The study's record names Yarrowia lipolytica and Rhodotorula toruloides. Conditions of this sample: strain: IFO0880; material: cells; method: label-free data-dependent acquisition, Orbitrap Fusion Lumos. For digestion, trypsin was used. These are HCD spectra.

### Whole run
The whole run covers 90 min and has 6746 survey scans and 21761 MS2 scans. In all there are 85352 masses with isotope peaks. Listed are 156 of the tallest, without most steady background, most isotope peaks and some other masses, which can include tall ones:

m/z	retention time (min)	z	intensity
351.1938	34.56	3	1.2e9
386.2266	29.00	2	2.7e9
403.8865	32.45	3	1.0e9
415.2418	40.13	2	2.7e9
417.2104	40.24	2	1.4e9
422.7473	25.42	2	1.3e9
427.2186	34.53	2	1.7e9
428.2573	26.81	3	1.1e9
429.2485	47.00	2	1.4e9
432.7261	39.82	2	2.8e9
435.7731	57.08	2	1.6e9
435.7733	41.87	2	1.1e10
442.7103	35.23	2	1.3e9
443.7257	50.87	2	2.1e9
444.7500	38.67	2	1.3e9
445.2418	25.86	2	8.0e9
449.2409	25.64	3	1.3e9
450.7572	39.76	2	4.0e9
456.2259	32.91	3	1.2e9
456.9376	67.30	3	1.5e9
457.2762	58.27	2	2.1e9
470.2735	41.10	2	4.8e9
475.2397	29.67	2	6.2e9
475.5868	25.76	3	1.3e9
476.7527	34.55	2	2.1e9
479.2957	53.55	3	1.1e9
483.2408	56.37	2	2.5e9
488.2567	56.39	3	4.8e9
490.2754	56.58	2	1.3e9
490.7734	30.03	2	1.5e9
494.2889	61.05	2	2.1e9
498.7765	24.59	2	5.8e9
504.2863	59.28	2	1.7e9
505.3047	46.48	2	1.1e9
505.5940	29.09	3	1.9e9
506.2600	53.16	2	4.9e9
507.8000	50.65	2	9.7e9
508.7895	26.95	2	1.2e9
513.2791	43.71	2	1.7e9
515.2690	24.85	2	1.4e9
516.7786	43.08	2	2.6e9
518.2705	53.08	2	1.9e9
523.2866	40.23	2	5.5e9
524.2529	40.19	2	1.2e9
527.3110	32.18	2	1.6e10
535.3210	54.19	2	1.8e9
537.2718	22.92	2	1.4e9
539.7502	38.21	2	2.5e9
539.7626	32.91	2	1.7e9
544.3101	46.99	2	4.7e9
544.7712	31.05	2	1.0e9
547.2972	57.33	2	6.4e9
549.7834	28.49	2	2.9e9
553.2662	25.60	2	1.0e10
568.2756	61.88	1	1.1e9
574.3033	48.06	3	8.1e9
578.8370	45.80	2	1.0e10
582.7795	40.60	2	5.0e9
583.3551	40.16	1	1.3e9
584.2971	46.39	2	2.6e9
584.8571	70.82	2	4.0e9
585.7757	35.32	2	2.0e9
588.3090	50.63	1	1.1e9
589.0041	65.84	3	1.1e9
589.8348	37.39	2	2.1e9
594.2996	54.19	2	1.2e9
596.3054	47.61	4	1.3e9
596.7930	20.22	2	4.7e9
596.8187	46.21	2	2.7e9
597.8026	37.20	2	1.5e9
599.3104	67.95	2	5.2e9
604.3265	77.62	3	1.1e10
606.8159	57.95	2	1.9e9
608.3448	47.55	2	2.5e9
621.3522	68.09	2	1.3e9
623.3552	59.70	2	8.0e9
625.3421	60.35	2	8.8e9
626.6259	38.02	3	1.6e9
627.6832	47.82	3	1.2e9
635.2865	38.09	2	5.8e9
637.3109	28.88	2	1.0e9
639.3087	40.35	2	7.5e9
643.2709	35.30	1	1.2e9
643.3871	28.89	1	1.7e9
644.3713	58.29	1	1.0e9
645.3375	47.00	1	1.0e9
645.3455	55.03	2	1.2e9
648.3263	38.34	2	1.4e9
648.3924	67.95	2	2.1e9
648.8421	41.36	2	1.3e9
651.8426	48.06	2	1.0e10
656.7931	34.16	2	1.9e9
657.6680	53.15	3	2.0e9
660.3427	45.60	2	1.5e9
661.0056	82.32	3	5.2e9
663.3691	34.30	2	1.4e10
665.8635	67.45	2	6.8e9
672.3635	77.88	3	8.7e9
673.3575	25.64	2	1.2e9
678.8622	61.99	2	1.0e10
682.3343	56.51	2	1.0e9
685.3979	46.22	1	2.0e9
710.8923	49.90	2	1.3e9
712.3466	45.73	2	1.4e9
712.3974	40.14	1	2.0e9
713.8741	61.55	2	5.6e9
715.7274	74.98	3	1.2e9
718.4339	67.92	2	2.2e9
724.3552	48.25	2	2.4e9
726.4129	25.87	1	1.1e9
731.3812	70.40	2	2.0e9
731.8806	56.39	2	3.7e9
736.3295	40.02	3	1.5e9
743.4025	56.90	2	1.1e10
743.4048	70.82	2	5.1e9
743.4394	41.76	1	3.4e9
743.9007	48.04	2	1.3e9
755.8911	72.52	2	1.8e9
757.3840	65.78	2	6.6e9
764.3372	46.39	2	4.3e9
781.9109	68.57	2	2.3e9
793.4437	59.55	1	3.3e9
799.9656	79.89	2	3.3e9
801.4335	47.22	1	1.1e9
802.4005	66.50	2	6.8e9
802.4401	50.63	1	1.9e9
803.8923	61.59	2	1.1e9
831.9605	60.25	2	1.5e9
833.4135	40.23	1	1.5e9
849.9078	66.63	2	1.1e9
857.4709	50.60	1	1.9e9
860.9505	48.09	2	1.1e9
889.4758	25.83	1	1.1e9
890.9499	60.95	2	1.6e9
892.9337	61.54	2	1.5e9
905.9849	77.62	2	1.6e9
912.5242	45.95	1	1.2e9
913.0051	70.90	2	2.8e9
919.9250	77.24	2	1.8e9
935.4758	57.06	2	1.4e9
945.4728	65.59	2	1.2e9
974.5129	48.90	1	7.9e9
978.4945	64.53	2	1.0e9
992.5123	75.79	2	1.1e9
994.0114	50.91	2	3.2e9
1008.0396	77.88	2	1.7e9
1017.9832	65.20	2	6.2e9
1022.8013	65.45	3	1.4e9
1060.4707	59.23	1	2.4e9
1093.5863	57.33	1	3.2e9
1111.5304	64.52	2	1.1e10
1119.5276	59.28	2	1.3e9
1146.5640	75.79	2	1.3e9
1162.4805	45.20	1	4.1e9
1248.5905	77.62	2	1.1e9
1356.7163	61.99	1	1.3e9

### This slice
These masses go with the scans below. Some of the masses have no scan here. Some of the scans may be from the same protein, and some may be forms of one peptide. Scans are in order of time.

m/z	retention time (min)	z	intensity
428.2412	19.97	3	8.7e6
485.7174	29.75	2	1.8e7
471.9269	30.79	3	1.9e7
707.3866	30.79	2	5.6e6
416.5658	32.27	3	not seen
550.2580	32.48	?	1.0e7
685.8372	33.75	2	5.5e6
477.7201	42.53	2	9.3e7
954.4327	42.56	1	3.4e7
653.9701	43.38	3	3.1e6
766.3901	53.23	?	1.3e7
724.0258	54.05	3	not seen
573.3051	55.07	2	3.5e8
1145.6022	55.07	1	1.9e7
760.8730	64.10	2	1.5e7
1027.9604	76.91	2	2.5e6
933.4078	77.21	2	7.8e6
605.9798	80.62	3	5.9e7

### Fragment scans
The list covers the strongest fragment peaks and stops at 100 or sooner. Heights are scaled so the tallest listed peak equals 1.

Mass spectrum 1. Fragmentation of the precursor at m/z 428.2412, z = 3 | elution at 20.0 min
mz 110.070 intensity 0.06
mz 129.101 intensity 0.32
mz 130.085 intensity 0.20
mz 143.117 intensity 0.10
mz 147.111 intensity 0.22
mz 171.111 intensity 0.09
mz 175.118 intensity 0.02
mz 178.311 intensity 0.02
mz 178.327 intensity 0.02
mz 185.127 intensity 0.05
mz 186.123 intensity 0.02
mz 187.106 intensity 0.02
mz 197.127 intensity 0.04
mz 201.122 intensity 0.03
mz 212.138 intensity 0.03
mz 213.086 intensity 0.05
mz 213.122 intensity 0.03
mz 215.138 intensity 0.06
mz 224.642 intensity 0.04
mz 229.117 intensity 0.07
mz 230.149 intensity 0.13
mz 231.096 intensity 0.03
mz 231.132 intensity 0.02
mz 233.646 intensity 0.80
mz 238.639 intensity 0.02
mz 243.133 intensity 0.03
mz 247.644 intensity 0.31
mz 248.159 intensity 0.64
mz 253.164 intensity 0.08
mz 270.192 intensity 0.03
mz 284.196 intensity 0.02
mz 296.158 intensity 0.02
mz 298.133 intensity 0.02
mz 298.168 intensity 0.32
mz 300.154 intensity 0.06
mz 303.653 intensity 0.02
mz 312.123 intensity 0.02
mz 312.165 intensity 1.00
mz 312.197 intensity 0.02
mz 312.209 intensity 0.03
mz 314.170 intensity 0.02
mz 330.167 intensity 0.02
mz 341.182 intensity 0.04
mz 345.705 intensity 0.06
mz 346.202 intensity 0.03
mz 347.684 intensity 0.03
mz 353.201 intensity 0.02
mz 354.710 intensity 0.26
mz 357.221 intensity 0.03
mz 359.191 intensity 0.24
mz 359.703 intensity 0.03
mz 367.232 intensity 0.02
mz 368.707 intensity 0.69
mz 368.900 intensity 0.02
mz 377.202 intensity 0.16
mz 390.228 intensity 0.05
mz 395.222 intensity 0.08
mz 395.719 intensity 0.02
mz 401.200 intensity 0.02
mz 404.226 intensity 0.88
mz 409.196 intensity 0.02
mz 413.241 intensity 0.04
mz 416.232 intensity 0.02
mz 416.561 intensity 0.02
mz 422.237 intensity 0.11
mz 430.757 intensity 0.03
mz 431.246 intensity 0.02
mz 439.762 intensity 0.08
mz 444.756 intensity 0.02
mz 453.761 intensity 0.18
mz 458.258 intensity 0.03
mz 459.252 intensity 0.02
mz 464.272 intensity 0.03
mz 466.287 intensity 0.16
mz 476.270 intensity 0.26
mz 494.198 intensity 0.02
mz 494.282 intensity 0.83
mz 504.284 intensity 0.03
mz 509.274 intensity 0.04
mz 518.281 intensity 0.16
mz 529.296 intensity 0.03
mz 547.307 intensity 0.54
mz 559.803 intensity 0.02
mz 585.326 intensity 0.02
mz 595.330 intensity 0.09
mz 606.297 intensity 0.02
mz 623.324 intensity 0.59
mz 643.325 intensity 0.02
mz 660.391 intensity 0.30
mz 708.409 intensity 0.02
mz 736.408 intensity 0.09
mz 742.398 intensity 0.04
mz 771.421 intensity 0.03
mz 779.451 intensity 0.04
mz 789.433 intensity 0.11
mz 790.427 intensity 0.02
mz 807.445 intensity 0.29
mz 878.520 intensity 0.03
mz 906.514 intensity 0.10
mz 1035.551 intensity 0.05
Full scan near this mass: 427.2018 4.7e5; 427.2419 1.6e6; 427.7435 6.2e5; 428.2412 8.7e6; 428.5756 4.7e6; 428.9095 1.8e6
Leading candidate: IRSHELAVETK
Confidence: 0.99
Fragment assignments: 110.070 is H immonium; 129.101 is y1-H2O; 130.085 is y1-NH3; 143.117 is int(AV-CO); 147.111 is y1; 171.111 is int(AV); 185.127 is int(LA); 201.122 is int(VE-CO); 213.086 is int(ET-H2O); 215.138 is int(EL-CO); 229.117 is int(VE); 230.149 is y2-H2O; 231.096 is int(ET); 231.132 is y2-NH3; 238.639 is y4++; 243.133 is int(EL); 247.644 is b4++; 248.159 is y2; 253.164 is b2-NH3; 270.192 is b2; 284.196 is int(LAV); 296.158 is int(ELA-H2O); 300.154 is int(AVE); 303.653 is b5-NH3++; 312.165 is b5++; 314.170 is int(ELA); 330.167 is int(VET); 357.221 is b3; 359.191 is y3-H2O; 359.703 is b6-H2O++; 368.707 is b6++; 377.202 is y3; 395.222 is y7++; 401.200 is int(AVET); 404.226 is b7++; 413.241 is int(ELAV); 422.237 is precursor-H2O+++; 444.756 is b8-H2O++; 453.761 is b8++; 458.258 is y4-H2O; 466.287 is a4; 476.270 is y4; 494.282 is b4; 509.274 is b9-H2O++; 518.281 is b9++; 529.296 is y5-H2O; 547.307 is y5; 559.803 is b10-H2O++; 595.330 is a5; 606.297 is b5-NH3; 623.324 is b5; 660.391 is y6; 708.409 is a6; 736.408 is b6; 771.421 is y7-H2O; 779.451 is a7; 789.433 is y7; 807.445 is b7; 878.520 is a8; 906.514 is b8; 1035.551 is b9

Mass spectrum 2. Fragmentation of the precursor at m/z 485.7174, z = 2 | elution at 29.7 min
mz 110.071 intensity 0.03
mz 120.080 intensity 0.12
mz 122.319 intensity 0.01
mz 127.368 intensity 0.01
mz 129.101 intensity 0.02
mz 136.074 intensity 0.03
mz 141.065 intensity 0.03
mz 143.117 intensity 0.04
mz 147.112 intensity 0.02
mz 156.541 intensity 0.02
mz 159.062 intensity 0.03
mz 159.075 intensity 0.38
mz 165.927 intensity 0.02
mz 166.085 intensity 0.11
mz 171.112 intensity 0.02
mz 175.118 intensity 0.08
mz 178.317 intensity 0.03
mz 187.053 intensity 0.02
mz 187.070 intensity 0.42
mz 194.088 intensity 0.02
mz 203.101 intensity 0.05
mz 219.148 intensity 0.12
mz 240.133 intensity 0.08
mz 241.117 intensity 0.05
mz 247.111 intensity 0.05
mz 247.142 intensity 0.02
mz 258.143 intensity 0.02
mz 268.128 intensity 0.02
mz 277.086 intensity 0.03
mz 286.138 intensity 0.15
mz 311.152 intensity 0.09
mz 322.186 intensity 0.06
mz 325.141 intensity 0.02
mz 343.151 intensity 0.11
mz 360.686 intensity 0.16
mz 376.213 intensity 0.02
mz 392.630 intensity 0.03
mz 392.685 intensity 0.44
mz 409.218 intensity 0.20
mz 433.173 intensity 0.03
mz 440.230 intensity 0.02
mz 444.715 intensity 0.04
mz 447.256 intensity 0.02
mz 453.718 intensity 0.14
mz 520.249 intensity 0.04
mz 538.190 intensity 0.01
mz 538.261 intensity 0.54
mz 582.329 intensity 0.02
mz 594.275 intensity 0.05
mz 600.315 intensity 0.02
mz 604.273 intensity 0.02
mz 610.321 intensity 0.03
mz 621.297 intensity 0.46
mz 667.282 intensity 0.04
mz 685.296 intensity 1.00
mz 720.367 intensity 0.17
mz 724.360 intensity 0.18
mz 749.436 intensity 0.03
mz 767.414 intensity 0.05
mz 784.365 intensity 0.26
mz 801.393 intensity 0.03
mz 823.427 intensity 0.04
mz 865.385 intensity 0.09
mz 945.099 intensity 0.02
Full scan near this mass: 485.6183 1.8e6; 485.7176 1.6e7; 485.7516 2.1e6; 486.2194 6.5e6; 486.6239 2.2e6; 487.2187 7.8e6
Leading candidate: DAVM[+15.9949]ESFR
Confidence: 0.99
Fragment assignments: 120.080 is F immonium; 143.117 is int(AV-CO); 159.075 is a2; 171.112 is int(AV); 175.118 is y1; 187.070 is b2; 247.111 is int(VM[+15.9949]); 258.143 is a3; 268.128 is b3-H2O; 277.086 is int(M[+15.9949]E); 286.138 is b3; 311.152 is y5-CH4SO++; 322.186 is y2; 343.151 is y5++; 360.686 is y6-CH4SO++; 392.685 is y6++; 409.218 is y3; 433.173 is b4; 453.718 is precursor-CH4SO++; 520.249 is y4-H2O; 538.261 is y4; 621.297 is y5-CH4SO; 667.282 is y5-H2O; 685.296 is y5; 720.367 is y6-CH4SO; 784.365 is y6

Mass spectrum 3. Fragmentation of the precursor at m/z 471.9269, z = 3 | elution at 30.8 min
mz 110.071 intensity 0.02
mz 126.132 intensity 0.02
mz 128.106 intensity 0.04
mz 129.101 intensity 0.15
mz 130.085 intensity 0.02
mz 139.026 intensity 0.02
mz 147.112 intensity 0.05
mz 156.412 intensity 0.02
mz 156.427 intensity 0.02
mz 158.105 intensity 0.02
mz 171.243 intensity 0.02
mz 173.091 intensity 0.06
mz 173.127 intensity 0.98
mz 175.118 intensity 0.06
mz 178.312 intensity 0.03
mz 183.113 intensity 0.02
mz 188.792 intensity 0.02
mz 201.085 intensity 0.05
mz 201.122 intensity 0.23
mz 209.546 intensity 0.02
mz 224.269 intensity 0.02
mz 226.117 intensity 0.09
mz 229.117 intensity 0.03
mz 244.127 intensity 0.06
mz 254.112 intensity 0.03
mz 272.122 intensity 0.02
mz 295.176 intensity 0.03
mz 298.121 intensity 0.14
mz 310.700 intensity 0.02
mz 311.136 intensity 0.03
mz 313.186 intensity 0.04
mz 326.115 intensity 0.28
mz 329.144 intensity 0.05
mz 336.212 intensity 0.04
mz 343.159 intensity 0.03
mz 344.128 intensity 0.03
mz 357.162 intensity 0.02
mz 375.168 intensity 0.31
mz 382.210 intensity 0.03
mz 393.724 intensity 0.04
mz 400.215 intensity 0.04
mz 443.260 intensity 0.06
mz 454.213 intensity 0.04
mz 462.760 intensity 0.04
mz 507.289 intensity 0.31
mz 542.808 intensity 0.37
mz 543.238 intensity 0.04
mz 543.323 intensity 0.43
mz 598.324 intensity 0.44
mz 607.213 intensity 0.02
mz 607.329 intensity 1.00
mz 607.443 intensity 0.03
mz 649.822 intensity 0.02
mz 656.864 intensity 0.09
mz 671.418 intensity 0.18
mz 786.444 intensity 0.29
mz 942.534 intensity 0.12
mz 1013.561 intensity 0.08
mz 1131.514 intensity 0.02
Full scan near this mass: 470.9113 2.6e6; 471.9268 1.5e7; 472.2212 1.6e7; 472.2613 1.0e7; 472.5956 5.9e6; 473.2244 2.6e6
Leading candidate: TVEAAGVDKPTGLR
Confidence: 0.99
Fragment assignments: 173.091 is int(EA-CO); 173.127 is a2; 175.118 is y1; 183.113 is b2-H2O; 201.085 is int(EA); 201.122 is b2; 229.117 is int(VE); 244.127 is int(DK); 254.112 is int(EAA-H2O); 272.122 is int(EAA); 329.144 is int(EAAG); 336.212 is y6++; 343.159 is int(AGVD); 393.724 is y7++; 400.215 is int(GVDK); 443.260 is y8++; 507.289 is y10++; 542.808 is y11++; 543.323 is y5; 598.324 is y12-H2O++; 607.329 is y12++; 656.864 is y13++; 671.418 is y6; 786.444 is y7; 942.534 is y9

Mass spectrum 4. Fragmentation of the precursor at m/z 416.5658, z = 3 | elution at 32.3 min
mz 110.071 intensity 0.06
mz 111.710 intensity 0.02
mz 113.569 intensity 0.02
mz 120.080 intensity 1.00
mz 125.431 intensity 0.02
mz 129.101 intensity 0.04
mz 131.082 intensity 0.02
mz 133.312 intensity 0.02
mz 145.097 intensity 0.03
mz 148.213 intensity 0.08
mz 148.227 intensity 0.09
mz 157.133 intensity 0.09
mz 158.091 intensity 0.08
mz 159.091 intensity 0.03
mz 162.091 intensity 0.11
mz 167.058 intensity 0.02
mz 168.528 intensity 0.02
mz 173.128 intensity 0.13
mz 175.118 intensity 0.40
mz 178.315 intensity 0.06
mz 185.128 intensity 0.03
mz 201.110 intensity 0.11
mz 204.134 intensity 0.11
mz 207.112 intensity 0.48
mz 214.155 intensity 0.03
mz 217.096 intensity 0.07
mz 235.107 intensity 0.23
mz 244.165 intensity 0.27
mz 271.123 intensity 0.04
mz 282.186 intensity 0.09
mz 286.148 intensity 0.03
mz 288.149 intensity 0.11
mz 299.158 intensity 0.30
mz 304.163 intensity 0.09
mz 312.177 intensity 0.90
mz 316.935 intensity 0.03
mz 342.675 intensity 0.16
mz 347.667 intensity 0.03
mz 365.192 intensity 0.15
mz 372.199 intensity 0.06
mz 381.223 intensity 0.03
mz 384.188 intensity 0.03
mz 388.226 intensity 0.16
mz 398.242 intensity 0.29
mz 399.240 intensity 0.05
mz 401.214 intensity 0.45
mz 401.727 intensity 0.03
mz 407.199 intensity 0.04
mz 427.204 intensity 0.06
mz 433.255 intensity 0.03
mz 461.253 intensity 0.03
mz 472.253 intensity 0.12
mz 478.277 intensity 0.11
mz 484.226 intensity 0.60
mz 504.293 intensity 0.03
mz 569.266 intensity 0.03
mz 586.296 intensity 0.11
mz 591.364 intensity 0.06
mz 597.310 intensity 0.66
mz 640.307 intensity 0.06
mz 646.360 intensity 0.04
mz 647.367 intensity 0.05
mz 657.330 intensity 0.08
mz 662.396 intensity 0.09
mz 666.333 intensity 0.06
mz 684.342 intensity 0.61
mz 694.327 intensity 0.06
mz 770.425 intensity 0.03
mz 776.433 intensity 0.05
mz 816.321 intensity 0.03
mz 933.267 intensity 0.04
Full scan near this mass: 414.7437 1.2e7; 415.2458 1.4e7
Leading candidate: LNHLLANAPER
Confidence: 0.99
Fragment assignments: 110.071 is H immonium; 158.091 is y1-NH3; 175.118 is y1; 201.110 is y3++; 286.148 is y2-H2O; 304.163 is y2; 365.192 is b3; 384.188 is y3-NH3; 401.214 is y3; 433.255 is y8-H2O++; 461.253 is b4-NH3; 472.253 is y4; 478.277 is b4; 569.266 is y5-NH3; 586.296 is y5; 591.364 is b5; 640.307 is y6-NH3; 657.330 is y6; 662.396 is b6; 770.425 is y7; 776.433 is b7

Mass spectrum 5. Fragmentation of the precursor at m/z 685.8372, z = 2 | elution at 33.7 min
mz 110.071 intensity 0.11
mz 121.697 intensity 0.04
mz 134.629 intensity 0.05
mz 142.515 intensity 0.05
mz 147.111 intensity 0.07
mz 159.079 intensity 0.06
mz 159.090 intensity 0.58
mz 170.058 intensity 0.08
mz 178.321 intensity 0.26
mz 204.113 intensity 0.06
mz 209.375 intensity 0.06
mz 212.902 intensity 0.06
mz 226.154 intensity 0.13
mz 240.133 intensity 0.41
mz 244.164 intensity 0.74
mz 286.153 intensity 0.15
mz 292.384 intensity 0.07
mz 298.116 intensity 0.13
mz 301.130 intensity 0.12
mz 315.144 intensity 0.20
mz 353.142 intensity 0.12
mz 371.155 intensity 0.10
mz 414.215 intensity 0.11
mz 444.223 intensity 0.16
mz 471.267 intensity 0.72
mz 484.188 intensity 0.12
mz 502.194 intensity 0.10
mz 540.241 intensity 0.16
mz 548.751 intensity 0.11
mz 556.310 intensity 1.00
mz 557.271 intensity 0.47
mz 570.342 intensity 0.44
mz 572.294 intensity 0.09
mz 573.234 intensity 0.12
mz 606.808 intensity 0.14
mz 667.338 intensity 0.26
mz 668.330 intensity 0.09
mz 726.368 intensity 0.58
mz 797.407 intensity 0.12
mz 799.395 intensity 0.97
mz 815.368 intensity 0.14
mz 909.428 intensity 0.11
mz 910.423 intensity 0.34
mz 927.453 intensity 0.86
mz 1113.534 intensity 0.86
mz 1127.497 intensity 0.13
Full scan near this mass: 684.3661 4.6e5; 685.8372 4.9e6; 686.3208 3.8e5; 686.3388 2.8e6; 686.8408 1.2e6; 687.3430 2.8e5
Leading candidate: ASVWQNEPSQPK
Confidence: 0.99
Fragment assignments: 147.111 is y1; 159.079 is b2; 159.090 is W immonium; 226.154 is y2-H2O; 240.133 is b3-H2O; 244.164 is y2; 286.153 is int(VW); 315.144 is int(WQ); 414.215 is int(VWQ); 444.223 is b4; 548.751 is y9-NH3++; 556.310 is y5; 557.271 is y9++; 606.808 is y10++; 667.338 is y6-H2O; 668.330 is y6-NH3; 799.395 is y7; 815.368 is b7; 910.423 is y8-NH3; 927.453 is y8; 1113.534 is y9

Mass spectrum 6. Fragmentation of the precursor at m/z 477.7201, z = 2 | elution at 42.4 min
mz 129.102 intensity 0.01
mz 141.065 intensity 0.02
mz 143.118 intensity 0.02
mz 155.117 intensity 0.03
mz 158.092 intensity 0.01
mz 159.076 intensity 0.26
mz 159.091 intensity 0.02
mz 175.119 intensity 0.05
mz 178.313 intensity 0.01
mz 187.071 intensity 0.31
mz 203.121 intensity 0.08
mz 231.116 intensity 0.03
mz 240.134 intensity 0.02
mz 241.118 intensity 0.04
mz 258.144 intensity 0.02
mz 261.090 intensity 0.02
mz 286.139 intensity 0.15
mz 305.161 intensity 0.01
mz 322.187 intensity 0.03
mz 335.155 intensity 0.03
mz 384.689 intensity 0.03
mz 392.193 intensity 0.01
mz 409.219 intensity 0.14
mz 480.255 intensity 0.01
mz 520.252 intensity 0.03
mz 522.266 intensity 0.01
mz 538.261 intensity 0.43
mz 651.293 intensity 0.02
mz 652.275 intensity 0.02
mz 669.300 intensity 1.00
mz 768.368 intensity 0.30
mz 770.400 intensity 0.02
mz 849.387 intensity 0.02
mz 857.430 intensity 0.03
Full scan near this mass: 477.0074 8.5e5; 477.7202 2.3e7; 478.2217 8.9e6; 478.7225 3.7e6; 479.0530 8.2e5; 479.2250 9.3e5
Relative to scan 2, this peptide measures about 15.99 Da lighter. Recurring here: scan 2's b2, b3, y1, y2, y3 and y4. Shifted by that mass, divided by the ion's charge: scan 2's y5 to 669.300, y5++ to 335.155, y6 to 768.368, y6++ to 384.689.
Leading candidate: DAVMESFR
Confidence: 0.99
Fragment assignments: 158.092 is y1-NH3; 159.076 is a2; 175.119 is y1; 187.071 is b2; 203.121 is int(VM-CO); 231.116 is int(VM); 258.144 is a3; 261.090 is int(ME); 286.139 is b3; 305.161 is y2-NH3; 322.187 is y2; 335.155 is y5++; 384.689 is y6++; 392.193 is y3-NH3; 409.219 is y3; 520.252 is y4-H2O; 538.261 is y4; 651.293 is y5-H2O; 652.275 is y5-NH3; 669.300 is y5; 768.368 is y6

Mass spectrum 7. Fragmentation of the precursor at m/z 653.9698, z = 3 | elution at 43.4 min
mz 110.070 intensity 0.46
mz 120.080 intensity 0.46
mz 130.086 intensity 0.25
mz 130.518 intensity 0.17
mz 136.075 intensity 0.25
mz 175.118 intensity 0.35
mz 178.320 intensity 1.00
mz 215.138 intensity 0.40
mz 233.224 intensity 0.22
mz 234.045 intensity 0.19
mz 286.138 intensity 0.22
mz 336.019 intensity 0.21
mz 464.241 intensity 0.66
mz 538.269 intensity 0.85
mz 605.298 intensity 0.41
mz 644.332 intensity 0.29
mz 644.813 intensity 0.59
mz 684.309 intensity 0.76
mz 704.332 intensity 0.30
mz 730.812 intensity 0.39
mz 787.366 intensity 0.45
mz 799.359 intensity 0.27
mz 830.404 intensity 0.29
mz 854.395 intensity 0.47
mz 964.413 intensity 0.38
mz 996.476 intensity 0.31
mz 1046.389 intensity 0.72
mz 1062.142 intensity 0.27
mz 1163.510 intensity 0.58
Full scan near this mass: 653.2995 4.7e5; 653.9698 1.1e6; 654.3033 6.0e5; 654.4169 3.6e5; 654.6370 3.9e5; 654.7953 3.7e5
Leading candidate: ARFEAEMEAAGIGADHER
Confidence: 0.90
Fragment assignments: 110.070 is H immonium; 120.080 is F immonium; 175.118 is y1; 684.309 is y6; 704.332 is b6; 854.395 is y8; 964.413 is b8; 996.476 is y10; 1163.510 is b11

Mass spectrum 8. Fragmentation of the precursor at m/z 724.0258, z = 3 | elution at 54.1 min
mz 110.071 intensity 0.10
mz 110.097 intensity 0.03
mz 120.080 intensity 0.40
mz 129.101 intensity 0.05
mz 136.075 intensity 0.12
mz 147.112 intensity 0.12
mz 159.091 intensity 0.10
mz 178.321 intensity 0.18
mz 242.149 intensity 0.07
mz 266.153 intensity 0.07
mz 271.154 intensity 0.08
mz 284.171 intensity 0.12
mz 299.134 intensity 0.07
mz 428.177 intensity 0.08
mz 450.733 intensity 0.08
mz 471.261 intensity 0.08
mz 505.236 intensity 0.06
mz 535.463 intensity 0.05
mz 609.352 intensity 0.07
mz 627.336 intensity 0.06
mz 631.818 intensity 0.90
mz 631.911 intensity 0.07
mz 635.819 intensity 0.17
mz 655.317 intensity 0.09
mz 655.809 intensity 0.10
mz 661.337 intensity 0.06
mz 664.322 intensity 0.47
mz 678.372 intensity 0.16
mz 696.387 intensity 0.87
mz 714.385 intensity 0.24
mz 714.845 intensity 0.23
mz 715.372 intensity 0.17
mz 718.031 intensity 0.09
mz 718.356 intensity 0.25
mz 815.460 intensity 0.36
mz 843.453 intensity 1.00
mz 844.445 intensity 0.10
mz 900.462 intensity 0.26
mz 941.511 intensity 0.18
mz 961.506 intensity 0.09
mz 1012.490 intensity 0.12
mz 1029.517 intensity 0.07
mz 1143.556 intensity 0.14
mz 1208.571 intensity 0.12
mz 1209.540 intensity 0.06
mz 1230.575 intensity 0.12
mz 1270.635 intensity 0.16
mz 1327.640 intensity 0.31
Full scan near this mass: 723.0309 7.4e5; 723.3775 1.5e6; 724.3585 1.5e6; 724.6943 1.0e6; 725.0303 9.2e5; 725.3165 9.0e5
Leading candidate: NRPALGSFPSNEWSETIHK
Confidence: 0.99
Fragment assignments: 110.071 is H immonium; 120.080 is F immonium; 147.112 is y1; 159.091 is W immonium; 271.154 is b2; 284.171 is y2; 450.733 is y7++; 609.352 is b6; 635.819 is b12++; 655.317 is y11-H2O++; 655.809 is y11-NH3++; 664.322 is y11++; 678.372 is b7-H2O; 696.387 is b7; 714.385 is y6; 718.031 is precursor-H2O+++; 718.356 is precursor-NH3+++; 815.460 is a8; 843.453 is b8; 900.462 is y7; 1012.490 is b18++; 1029.517 is y8; 1143.556 is y9; 1230.575 is y10; 1270.635 is b12; 1327.640 is y11

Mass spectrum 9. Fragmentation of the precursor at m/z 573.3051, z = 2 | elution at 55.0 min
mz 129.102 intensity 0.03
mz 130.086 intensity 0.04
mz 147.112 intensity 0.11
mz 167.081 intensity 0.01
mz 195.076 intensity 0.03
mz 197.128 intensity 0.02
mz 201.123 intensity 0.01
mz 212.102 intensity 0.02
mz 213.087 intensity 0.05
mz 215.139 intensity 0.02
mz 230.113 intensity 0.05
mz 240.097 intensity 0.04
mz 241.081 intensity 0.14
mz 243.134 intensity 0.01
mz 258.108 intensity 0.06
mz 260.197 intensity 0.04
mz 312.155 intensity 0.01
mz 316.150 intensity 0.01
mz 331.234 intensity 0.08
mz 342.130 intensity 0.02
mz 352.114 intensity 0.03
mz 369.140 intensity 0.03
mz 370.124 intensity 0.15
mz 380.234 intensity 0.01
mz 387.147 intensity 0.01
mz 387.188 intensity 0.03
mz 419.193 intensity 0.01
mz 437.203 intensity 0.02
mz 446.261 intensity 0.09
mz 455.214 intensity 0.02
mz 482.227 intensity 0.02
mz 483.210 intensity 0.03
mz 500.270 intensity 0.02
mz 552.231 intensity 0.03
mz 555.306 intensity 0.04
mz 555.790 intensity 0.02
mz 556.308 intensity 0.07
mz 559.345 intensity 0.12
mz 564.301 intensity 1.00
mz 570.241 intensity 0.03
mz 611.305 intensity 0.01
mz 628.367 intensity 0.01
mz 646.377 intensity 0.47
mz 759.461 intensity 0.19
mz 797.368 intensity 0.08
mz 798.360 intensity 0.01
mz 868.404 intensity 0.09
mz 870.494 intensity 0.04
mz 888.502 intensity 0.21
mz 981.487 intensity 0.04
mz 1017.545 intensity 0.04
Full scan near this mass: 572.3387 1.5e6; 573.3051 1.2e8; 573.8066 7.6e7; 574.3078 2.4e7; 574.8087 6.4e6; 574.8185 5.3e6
Leading candidate: QEELSLDAIK
Confidence: 0.99
Fragment assignments: 129.102 is y1-H2O; 130.086 is y1-NH3; 147.112 is y1; 201.123 is int(LS); 215.139 is int(EL-CO); 230.113 is a2; 240.097 is b2-H2O; 241.081 is b2-NH3; 243.134 is int(EL); 258.108 is b2; 260.197 is y2; 316.150 is int(SLD); 331.234 is y3; 369.140 is b3-H2O; 370.124 is b3-NH3; 380.234 is y7++; 387.147 is b3; 387.188 is int(SLDA); 446.261 is y4; 482.227 is b4-H2O; 483.210 is b4-NH3; 500.270 is y9-H2O++; 559.345 is y5; 564.301 is precursor-H2O++; 570.241 is b5-NH3; 628.367 is y6-H2O; 646.377 is y6; 759.461 is y7; 797.368 is b7-H2O; 868.404 is b8-H2O; 870.494 is y8-H2O; 888.502 is y8; 981.487 is b9-H2O; 1017.545 is y9

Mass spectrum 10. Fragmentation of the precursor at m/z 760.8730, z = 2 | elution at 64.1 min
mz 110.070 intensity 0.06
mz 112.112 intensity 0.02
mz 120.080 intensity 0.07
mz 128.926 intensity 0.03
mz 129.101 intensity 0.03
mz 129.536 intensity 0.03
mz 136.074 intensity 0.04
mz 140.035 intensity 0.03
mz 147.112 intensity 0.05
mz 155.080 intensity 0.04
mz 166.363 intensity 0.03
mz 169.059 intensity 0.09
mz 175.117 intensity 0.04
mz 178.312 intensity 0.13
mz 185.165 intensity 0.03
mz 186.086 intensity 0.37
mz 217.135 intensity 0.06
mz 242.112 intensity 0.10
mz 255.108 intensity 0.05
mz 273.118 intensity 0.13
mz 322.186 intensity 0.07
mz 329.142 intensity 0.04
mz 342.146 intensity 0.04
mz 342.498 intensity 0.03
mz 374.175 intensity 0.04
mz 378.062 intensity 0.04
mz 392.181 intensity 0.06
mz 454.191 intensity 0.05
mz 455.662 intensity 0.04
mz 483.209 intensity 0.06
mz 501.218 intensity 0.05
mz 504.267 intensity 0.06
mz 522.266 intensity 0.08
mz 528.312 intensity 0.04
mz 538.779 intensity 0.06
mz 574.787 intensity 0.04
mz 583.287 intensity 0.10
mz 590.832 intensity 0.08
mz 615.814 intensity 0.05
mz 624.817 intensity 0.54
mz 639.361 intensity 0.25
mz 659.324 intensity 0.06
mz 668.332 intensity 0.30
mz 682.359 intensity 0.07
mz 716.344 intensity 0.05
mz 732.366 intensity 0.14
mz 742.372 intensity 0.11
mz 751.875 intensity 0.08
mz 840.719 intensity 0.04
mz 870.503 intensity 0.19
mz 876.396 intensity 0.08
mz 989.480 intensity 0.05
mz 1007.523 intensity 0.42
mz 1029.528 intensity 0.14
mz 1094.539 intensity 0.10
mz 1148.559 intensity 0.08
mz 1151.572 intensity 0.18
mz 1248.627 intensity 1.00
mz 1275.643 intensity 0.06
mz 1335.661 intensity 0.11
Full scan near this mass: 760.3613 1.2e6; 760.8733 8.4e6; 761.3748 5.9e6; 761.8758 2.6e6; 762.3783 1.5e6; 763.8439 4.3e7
Leading candidate: NASPGSPDLVAMSFK
Confidence: 0.99
Fragment assignments: 120.080 is F immonium; 129.101 is y1-H2O; 147.112 is y1; 155.080 is int(PG); 169.059 is b2-NH3; 186.086 is b2; 242.112 is int(SPG); 255.108 is b3-H2O; 273.118 is b3; 329.142 is int(SPGS); 454.191 is int(PGSPD); 504.267 is y9++; 538.779 is y10-H2O++; 583.287 is y5; 615.814 is y12-H2O++; 624.817 is y12++; 659.324 is y13-H2O++; 668.332 is y13++; 682.359 is y6; 751.875 is precursor-H2O++; 1007.523 is y9; 1094.539 is y10; 1151.572 is y11; 1248.627 is y12; 1335.661 is y13

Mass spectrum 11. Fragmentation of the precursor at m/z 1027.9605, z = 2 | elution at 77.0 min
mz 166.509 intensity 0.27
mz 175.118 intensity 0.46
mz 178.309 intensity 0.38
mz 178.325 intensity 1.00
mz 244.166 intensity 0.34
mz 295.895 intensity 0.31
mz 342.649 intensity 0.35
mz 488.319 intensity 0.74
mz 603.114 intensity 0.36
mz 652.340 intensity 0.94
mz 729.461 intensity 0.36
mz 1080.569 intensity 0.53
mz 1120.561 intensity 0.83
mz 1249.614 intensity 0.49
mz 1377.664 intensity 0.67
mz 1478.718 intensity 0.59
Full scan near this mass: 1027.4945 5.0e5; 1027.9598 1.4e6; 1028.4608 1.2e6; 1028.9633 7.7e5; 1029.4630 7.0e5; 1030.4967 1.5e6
Leading candidate: SFNC[+125.0477]TQEEM[+15.9949]DGALSLLR
Confidence: 0.90
Fragment assignments: 175.118 is y1; 488.319 is y4; 729.461 is y7; 1120.561 is y10; 1249.614 is y11; 1377.664 is y12; 1478.718 is y13

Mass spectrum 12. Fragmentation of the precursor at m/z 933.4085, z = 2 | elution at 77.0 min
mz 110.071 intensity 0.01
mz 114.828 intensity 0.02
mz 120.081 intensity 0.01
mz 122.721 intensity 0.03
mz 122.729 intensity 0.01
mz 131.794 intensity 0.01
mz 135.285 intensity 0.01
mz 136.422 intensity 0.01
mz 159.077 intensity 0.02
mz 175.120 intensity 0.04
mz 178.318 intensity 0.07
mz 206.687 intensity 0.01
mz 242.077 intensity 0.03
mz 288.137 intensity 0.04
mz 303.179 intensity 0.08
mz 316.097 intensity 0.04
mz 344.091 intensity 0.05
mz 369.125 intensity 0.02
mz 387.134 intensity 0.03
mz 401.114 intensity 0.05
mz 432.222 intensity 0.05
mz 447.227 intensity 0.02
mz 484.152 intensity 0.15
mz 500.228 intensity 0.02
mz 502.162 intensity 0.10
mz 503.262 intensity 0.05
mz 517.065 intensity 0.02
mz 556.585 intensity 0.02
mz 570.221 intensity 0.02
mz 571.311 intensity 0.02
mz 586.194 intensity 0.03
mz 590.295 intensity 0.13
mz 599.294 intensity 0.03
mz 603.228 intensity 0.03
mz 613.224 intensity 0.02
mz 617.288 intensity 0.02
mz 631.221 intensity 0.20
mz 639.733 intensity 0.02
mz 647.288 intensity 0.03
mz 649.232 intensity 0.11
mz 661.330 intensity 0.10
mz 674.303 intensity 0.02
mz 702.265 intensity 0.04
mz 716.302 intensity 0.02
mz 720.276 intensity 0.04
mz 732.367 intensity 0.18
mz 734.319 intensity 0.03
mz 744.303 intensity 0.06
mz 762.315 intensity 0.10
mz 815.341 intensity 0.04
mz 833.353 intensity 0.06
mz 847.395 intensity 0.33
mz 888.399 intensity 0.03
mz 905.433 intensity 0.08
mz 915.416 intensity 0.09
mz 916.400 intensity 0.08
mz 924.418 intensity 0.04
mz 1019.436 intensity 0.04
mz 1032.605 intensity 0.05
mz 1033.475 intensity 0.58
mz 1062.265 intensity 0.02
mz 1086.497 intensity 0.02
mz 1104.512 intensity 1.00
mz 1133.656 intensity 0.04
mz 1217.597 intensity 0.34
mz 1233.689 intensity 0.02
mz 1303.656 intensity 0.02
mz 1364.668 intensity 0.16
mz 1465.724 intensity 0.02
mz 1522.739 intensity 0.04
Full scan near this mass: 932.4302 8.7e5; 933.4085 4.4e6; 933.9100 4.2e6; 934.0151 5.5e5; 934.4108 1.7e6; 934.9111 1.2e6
Leading candidate: DC[+125.0477]GTFIAWDAASAEQR
Confidence: 0.99
Fragment assignments: 120.081 is F immonium; 159.077 is int(GT); 175.120 is y1; 303.179 is y2; 316.097 is a2; 344.091 is b2; 369.125 is int(C[+125.0477]GT-H2O); 387.134 is int(C[+125.0477]GT); 401.114 is b3; 432.222 is y3; 484.152 is b4-H2O; 502.162 is b4; 503.262 is y4; 590.295 is y5; 631.221 is b5-H2O; 649.232 is b5; 661.330 is y6; 732.367 is y7; 734.319 is a6; 744.303 is b6-H2O; 762.315 is b6; 815.341 is b7-H2O; 833.353 is b7; 847.395 is y8; 924.418 is precursor-H2O++; 1019.436 is b8; 1033.475 is y9; 1086.497 is y10-H2O; 1104.512 is y10; 1217.597 is y11; 1364.668 is y12; 1465.724 is y13; 1522.739 is y14

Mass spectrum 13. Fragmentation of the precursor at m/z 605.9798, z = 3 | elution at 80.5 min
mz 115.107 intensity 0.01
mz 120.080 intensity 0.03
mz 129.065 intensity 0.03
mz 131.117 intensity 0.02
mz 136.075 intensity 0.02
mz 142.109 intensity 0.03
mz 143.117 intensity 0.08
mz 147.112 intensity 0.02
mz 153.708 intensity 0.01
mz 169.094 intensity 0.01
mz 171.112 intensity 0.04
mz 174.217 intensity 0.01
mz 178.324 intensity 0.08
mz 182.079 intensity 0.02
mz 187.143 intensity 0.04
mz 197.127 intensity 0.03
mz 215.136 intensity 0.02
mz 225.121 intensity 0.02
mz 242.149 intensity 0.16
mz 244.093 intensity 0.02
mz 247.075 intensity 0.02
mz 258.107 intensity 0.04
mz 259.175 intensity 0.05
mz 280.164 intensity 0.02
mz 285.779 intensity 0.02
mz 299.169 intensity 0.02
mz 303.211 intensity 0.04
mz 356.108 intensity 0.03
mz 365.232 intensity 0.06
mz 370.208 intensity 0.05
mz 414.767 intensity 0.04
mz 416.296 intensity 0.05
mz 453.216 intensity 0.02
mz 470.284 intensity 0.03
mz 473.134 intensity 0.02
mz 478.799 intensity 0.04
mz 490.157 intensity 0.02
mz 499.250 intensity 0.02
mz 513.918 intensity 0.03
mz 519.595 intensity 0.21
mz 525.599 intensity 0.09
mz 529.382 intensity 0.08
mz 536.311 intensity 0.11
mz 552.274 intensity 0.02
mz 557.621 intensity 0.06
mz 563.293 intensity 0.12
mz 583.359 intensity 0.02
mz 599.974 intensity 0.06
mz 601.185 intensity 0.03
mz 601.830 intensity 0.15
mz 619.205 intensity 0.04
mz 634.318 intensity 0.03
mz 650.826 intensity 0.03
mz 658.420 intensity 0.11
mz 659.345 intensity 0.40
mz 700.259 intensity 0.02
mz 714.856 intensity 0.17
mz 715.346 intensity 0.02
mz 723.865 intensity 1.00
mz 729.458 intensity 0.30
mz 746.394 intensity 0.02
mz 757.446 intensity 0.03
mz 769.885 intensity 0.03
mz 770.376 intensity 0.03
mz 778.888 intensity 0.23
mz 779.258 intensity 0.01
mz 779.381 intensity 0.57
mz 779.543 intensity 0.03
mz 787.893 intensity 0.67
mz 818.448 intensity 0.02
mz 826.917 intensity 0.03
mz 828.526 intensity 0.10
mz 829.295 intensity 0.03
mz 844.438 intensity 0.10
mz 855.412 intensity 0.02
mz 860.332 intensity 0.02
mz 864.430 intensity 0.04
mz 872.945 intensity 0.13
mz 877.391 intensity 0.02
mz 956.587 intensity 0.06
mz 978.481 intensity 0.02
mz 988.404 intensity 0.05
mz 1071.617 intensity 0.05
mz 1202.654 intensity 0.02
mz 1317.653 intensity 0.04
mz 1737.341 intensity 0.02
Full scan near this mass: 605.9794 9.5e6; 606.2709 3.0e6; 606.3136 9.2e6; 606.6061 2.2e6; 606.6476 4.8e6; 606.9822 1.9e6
Leading candidate: AGLQEDMDQVAELLRK
Confidence: 0.99
Fragment assignments: 129.065 is b2; 143.117 is int(GL-CO); 147.112 is y1; 171.112 is int(GL); 242.149 is b3; 244.093 is int(DQ); 247.075 is int(DM); 258.107 is int(QE); 299.169 is int(GLQ); 303.211 is y2; 365.232 is y6++; 370.208 is b4; 414.767 is y7++; 416.296 is y3; 470.284 is y8-NH3++; 478.799 is y8++; 490.157 is int(DMDQ); 499.250 is b5; 525.599 is y13+++; 529.382 is y4; 536.311 is y9++; 563.293 is y14+++; 599.974 is precursor-H2O+++; 601.830 is y10++; 650.826 is y11-NH3++; 658.420 is y5; 659.345 is y11++; 714.856 is y12-H2O++; 715.346 is y12-NH3++; 723.865 is y12++; 729.458 is y6; 778.888 is y13-H2O++; 779.381 is y13-NH3++; 787.893 is y13++; 828.526 is y7; 844.438 is y14++; 860.332 is b8; 864.430 is y15-NH3++; 872.945 is y15++; 956.587 is y8; 988.404 is b9; 1071.617 is y9; 1202.654 is y10

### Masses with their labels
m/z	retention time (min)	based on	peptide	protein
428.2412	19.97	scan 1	IRSHELAVETK	RHTO0S06e11078g1_1 (A0A061AX27)
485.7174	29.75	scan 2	DAVM[+15.9949]ESFR	RNA helicase (A0A061AER2)
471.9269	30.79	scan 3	TVEAAGVDKPTGLR	RHTO0S06e11078g1_1 (A0A061AX27)
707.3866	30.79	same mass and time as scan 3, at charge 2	TVEAAGVDKPTGLR	RHTO0S06e11078g1_1 (A0A061AX27)
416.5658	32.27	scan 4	LNHLLANAPER	RHTO0S06e11078g1_1 (A0A061AX27)
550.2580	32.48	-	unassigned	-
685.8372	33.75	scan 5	ASVWQNEPSQPK	4-aminobutyrate aminotransferase (A0A0K3CHQ2)
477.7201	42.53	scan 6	DAVMESFR	RNA helicase (A0A061AER2)
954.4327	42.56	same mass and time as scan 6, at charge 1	DAVMESFR	RNA helicase (A0A061AER2)
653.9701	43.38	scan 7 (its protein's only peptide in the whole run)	ARFEAEMEAAGIGADHER	BY PROTMAP: gi|342318991|gb|EGU10943.1| Splicing factor u2af-associated protein 2 [Rhodotorula glutinis ATCC 204091] (A0A0K3CP36) (rests on one peptide)
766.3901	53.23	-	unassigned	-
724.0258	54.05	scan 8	NRPALGSFPSNEWSETIHK	4-aminobutyrate aminotransferase (A0A0K3CHQ2)
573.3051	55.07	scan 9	QEELSLDAIK	RNA helicase (A0A061AER2)
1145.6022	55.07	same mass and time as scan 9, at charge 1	QEELSLDAIK	RNA helicase (A0A061AER2)
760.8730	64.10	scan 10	NASPGSPDLVAMSFK	4-aminobutyrate aminotransferase (A0A0K3CHQ2)
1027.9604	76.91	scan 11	SFNC[+125.0477]TQEEM[+15.9949]DGALSLLR	SEY1
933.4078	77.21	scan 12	DC[+125.0477]GTFIAWDAASAEQR	4-aminobutyrate aminotransferase (A0A0K3CHQ2)
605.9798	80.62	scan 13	AGLQEDMDQVAELLRK	SEY1

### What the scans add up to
- Scans 1, 3 and 4: 3 peptides of RHTO0S06e11078g1_1 (RHTO0S_06e11078g, A0A061AX27). These scans cover residues 40-53, 142-152 and 336-346 of its 518 residues.
- Scans 2, 6 and 9: 2 peptides of RNA helicase (RHTO0S_01e13058g, A0A061AER2). These scans cover residues 291-300 and 365-372 of its 476 residues.
- Scans 5, 8, 10 and 12: 4 peptides of 4-aminobutyrate aminotransferase (FGENESH: predicted gene_8.189, A0A0K3CHQ2). These scans cover residues 35-46, 129-147, 205-219 and 444-459 of its 509 residues.
- Scans 11 and 13: 2 peptides of Protein SEY1 (SEY1, A0A2S9ZWW7). These scans cover residues 503-518 and 576-592 of its 851 residues.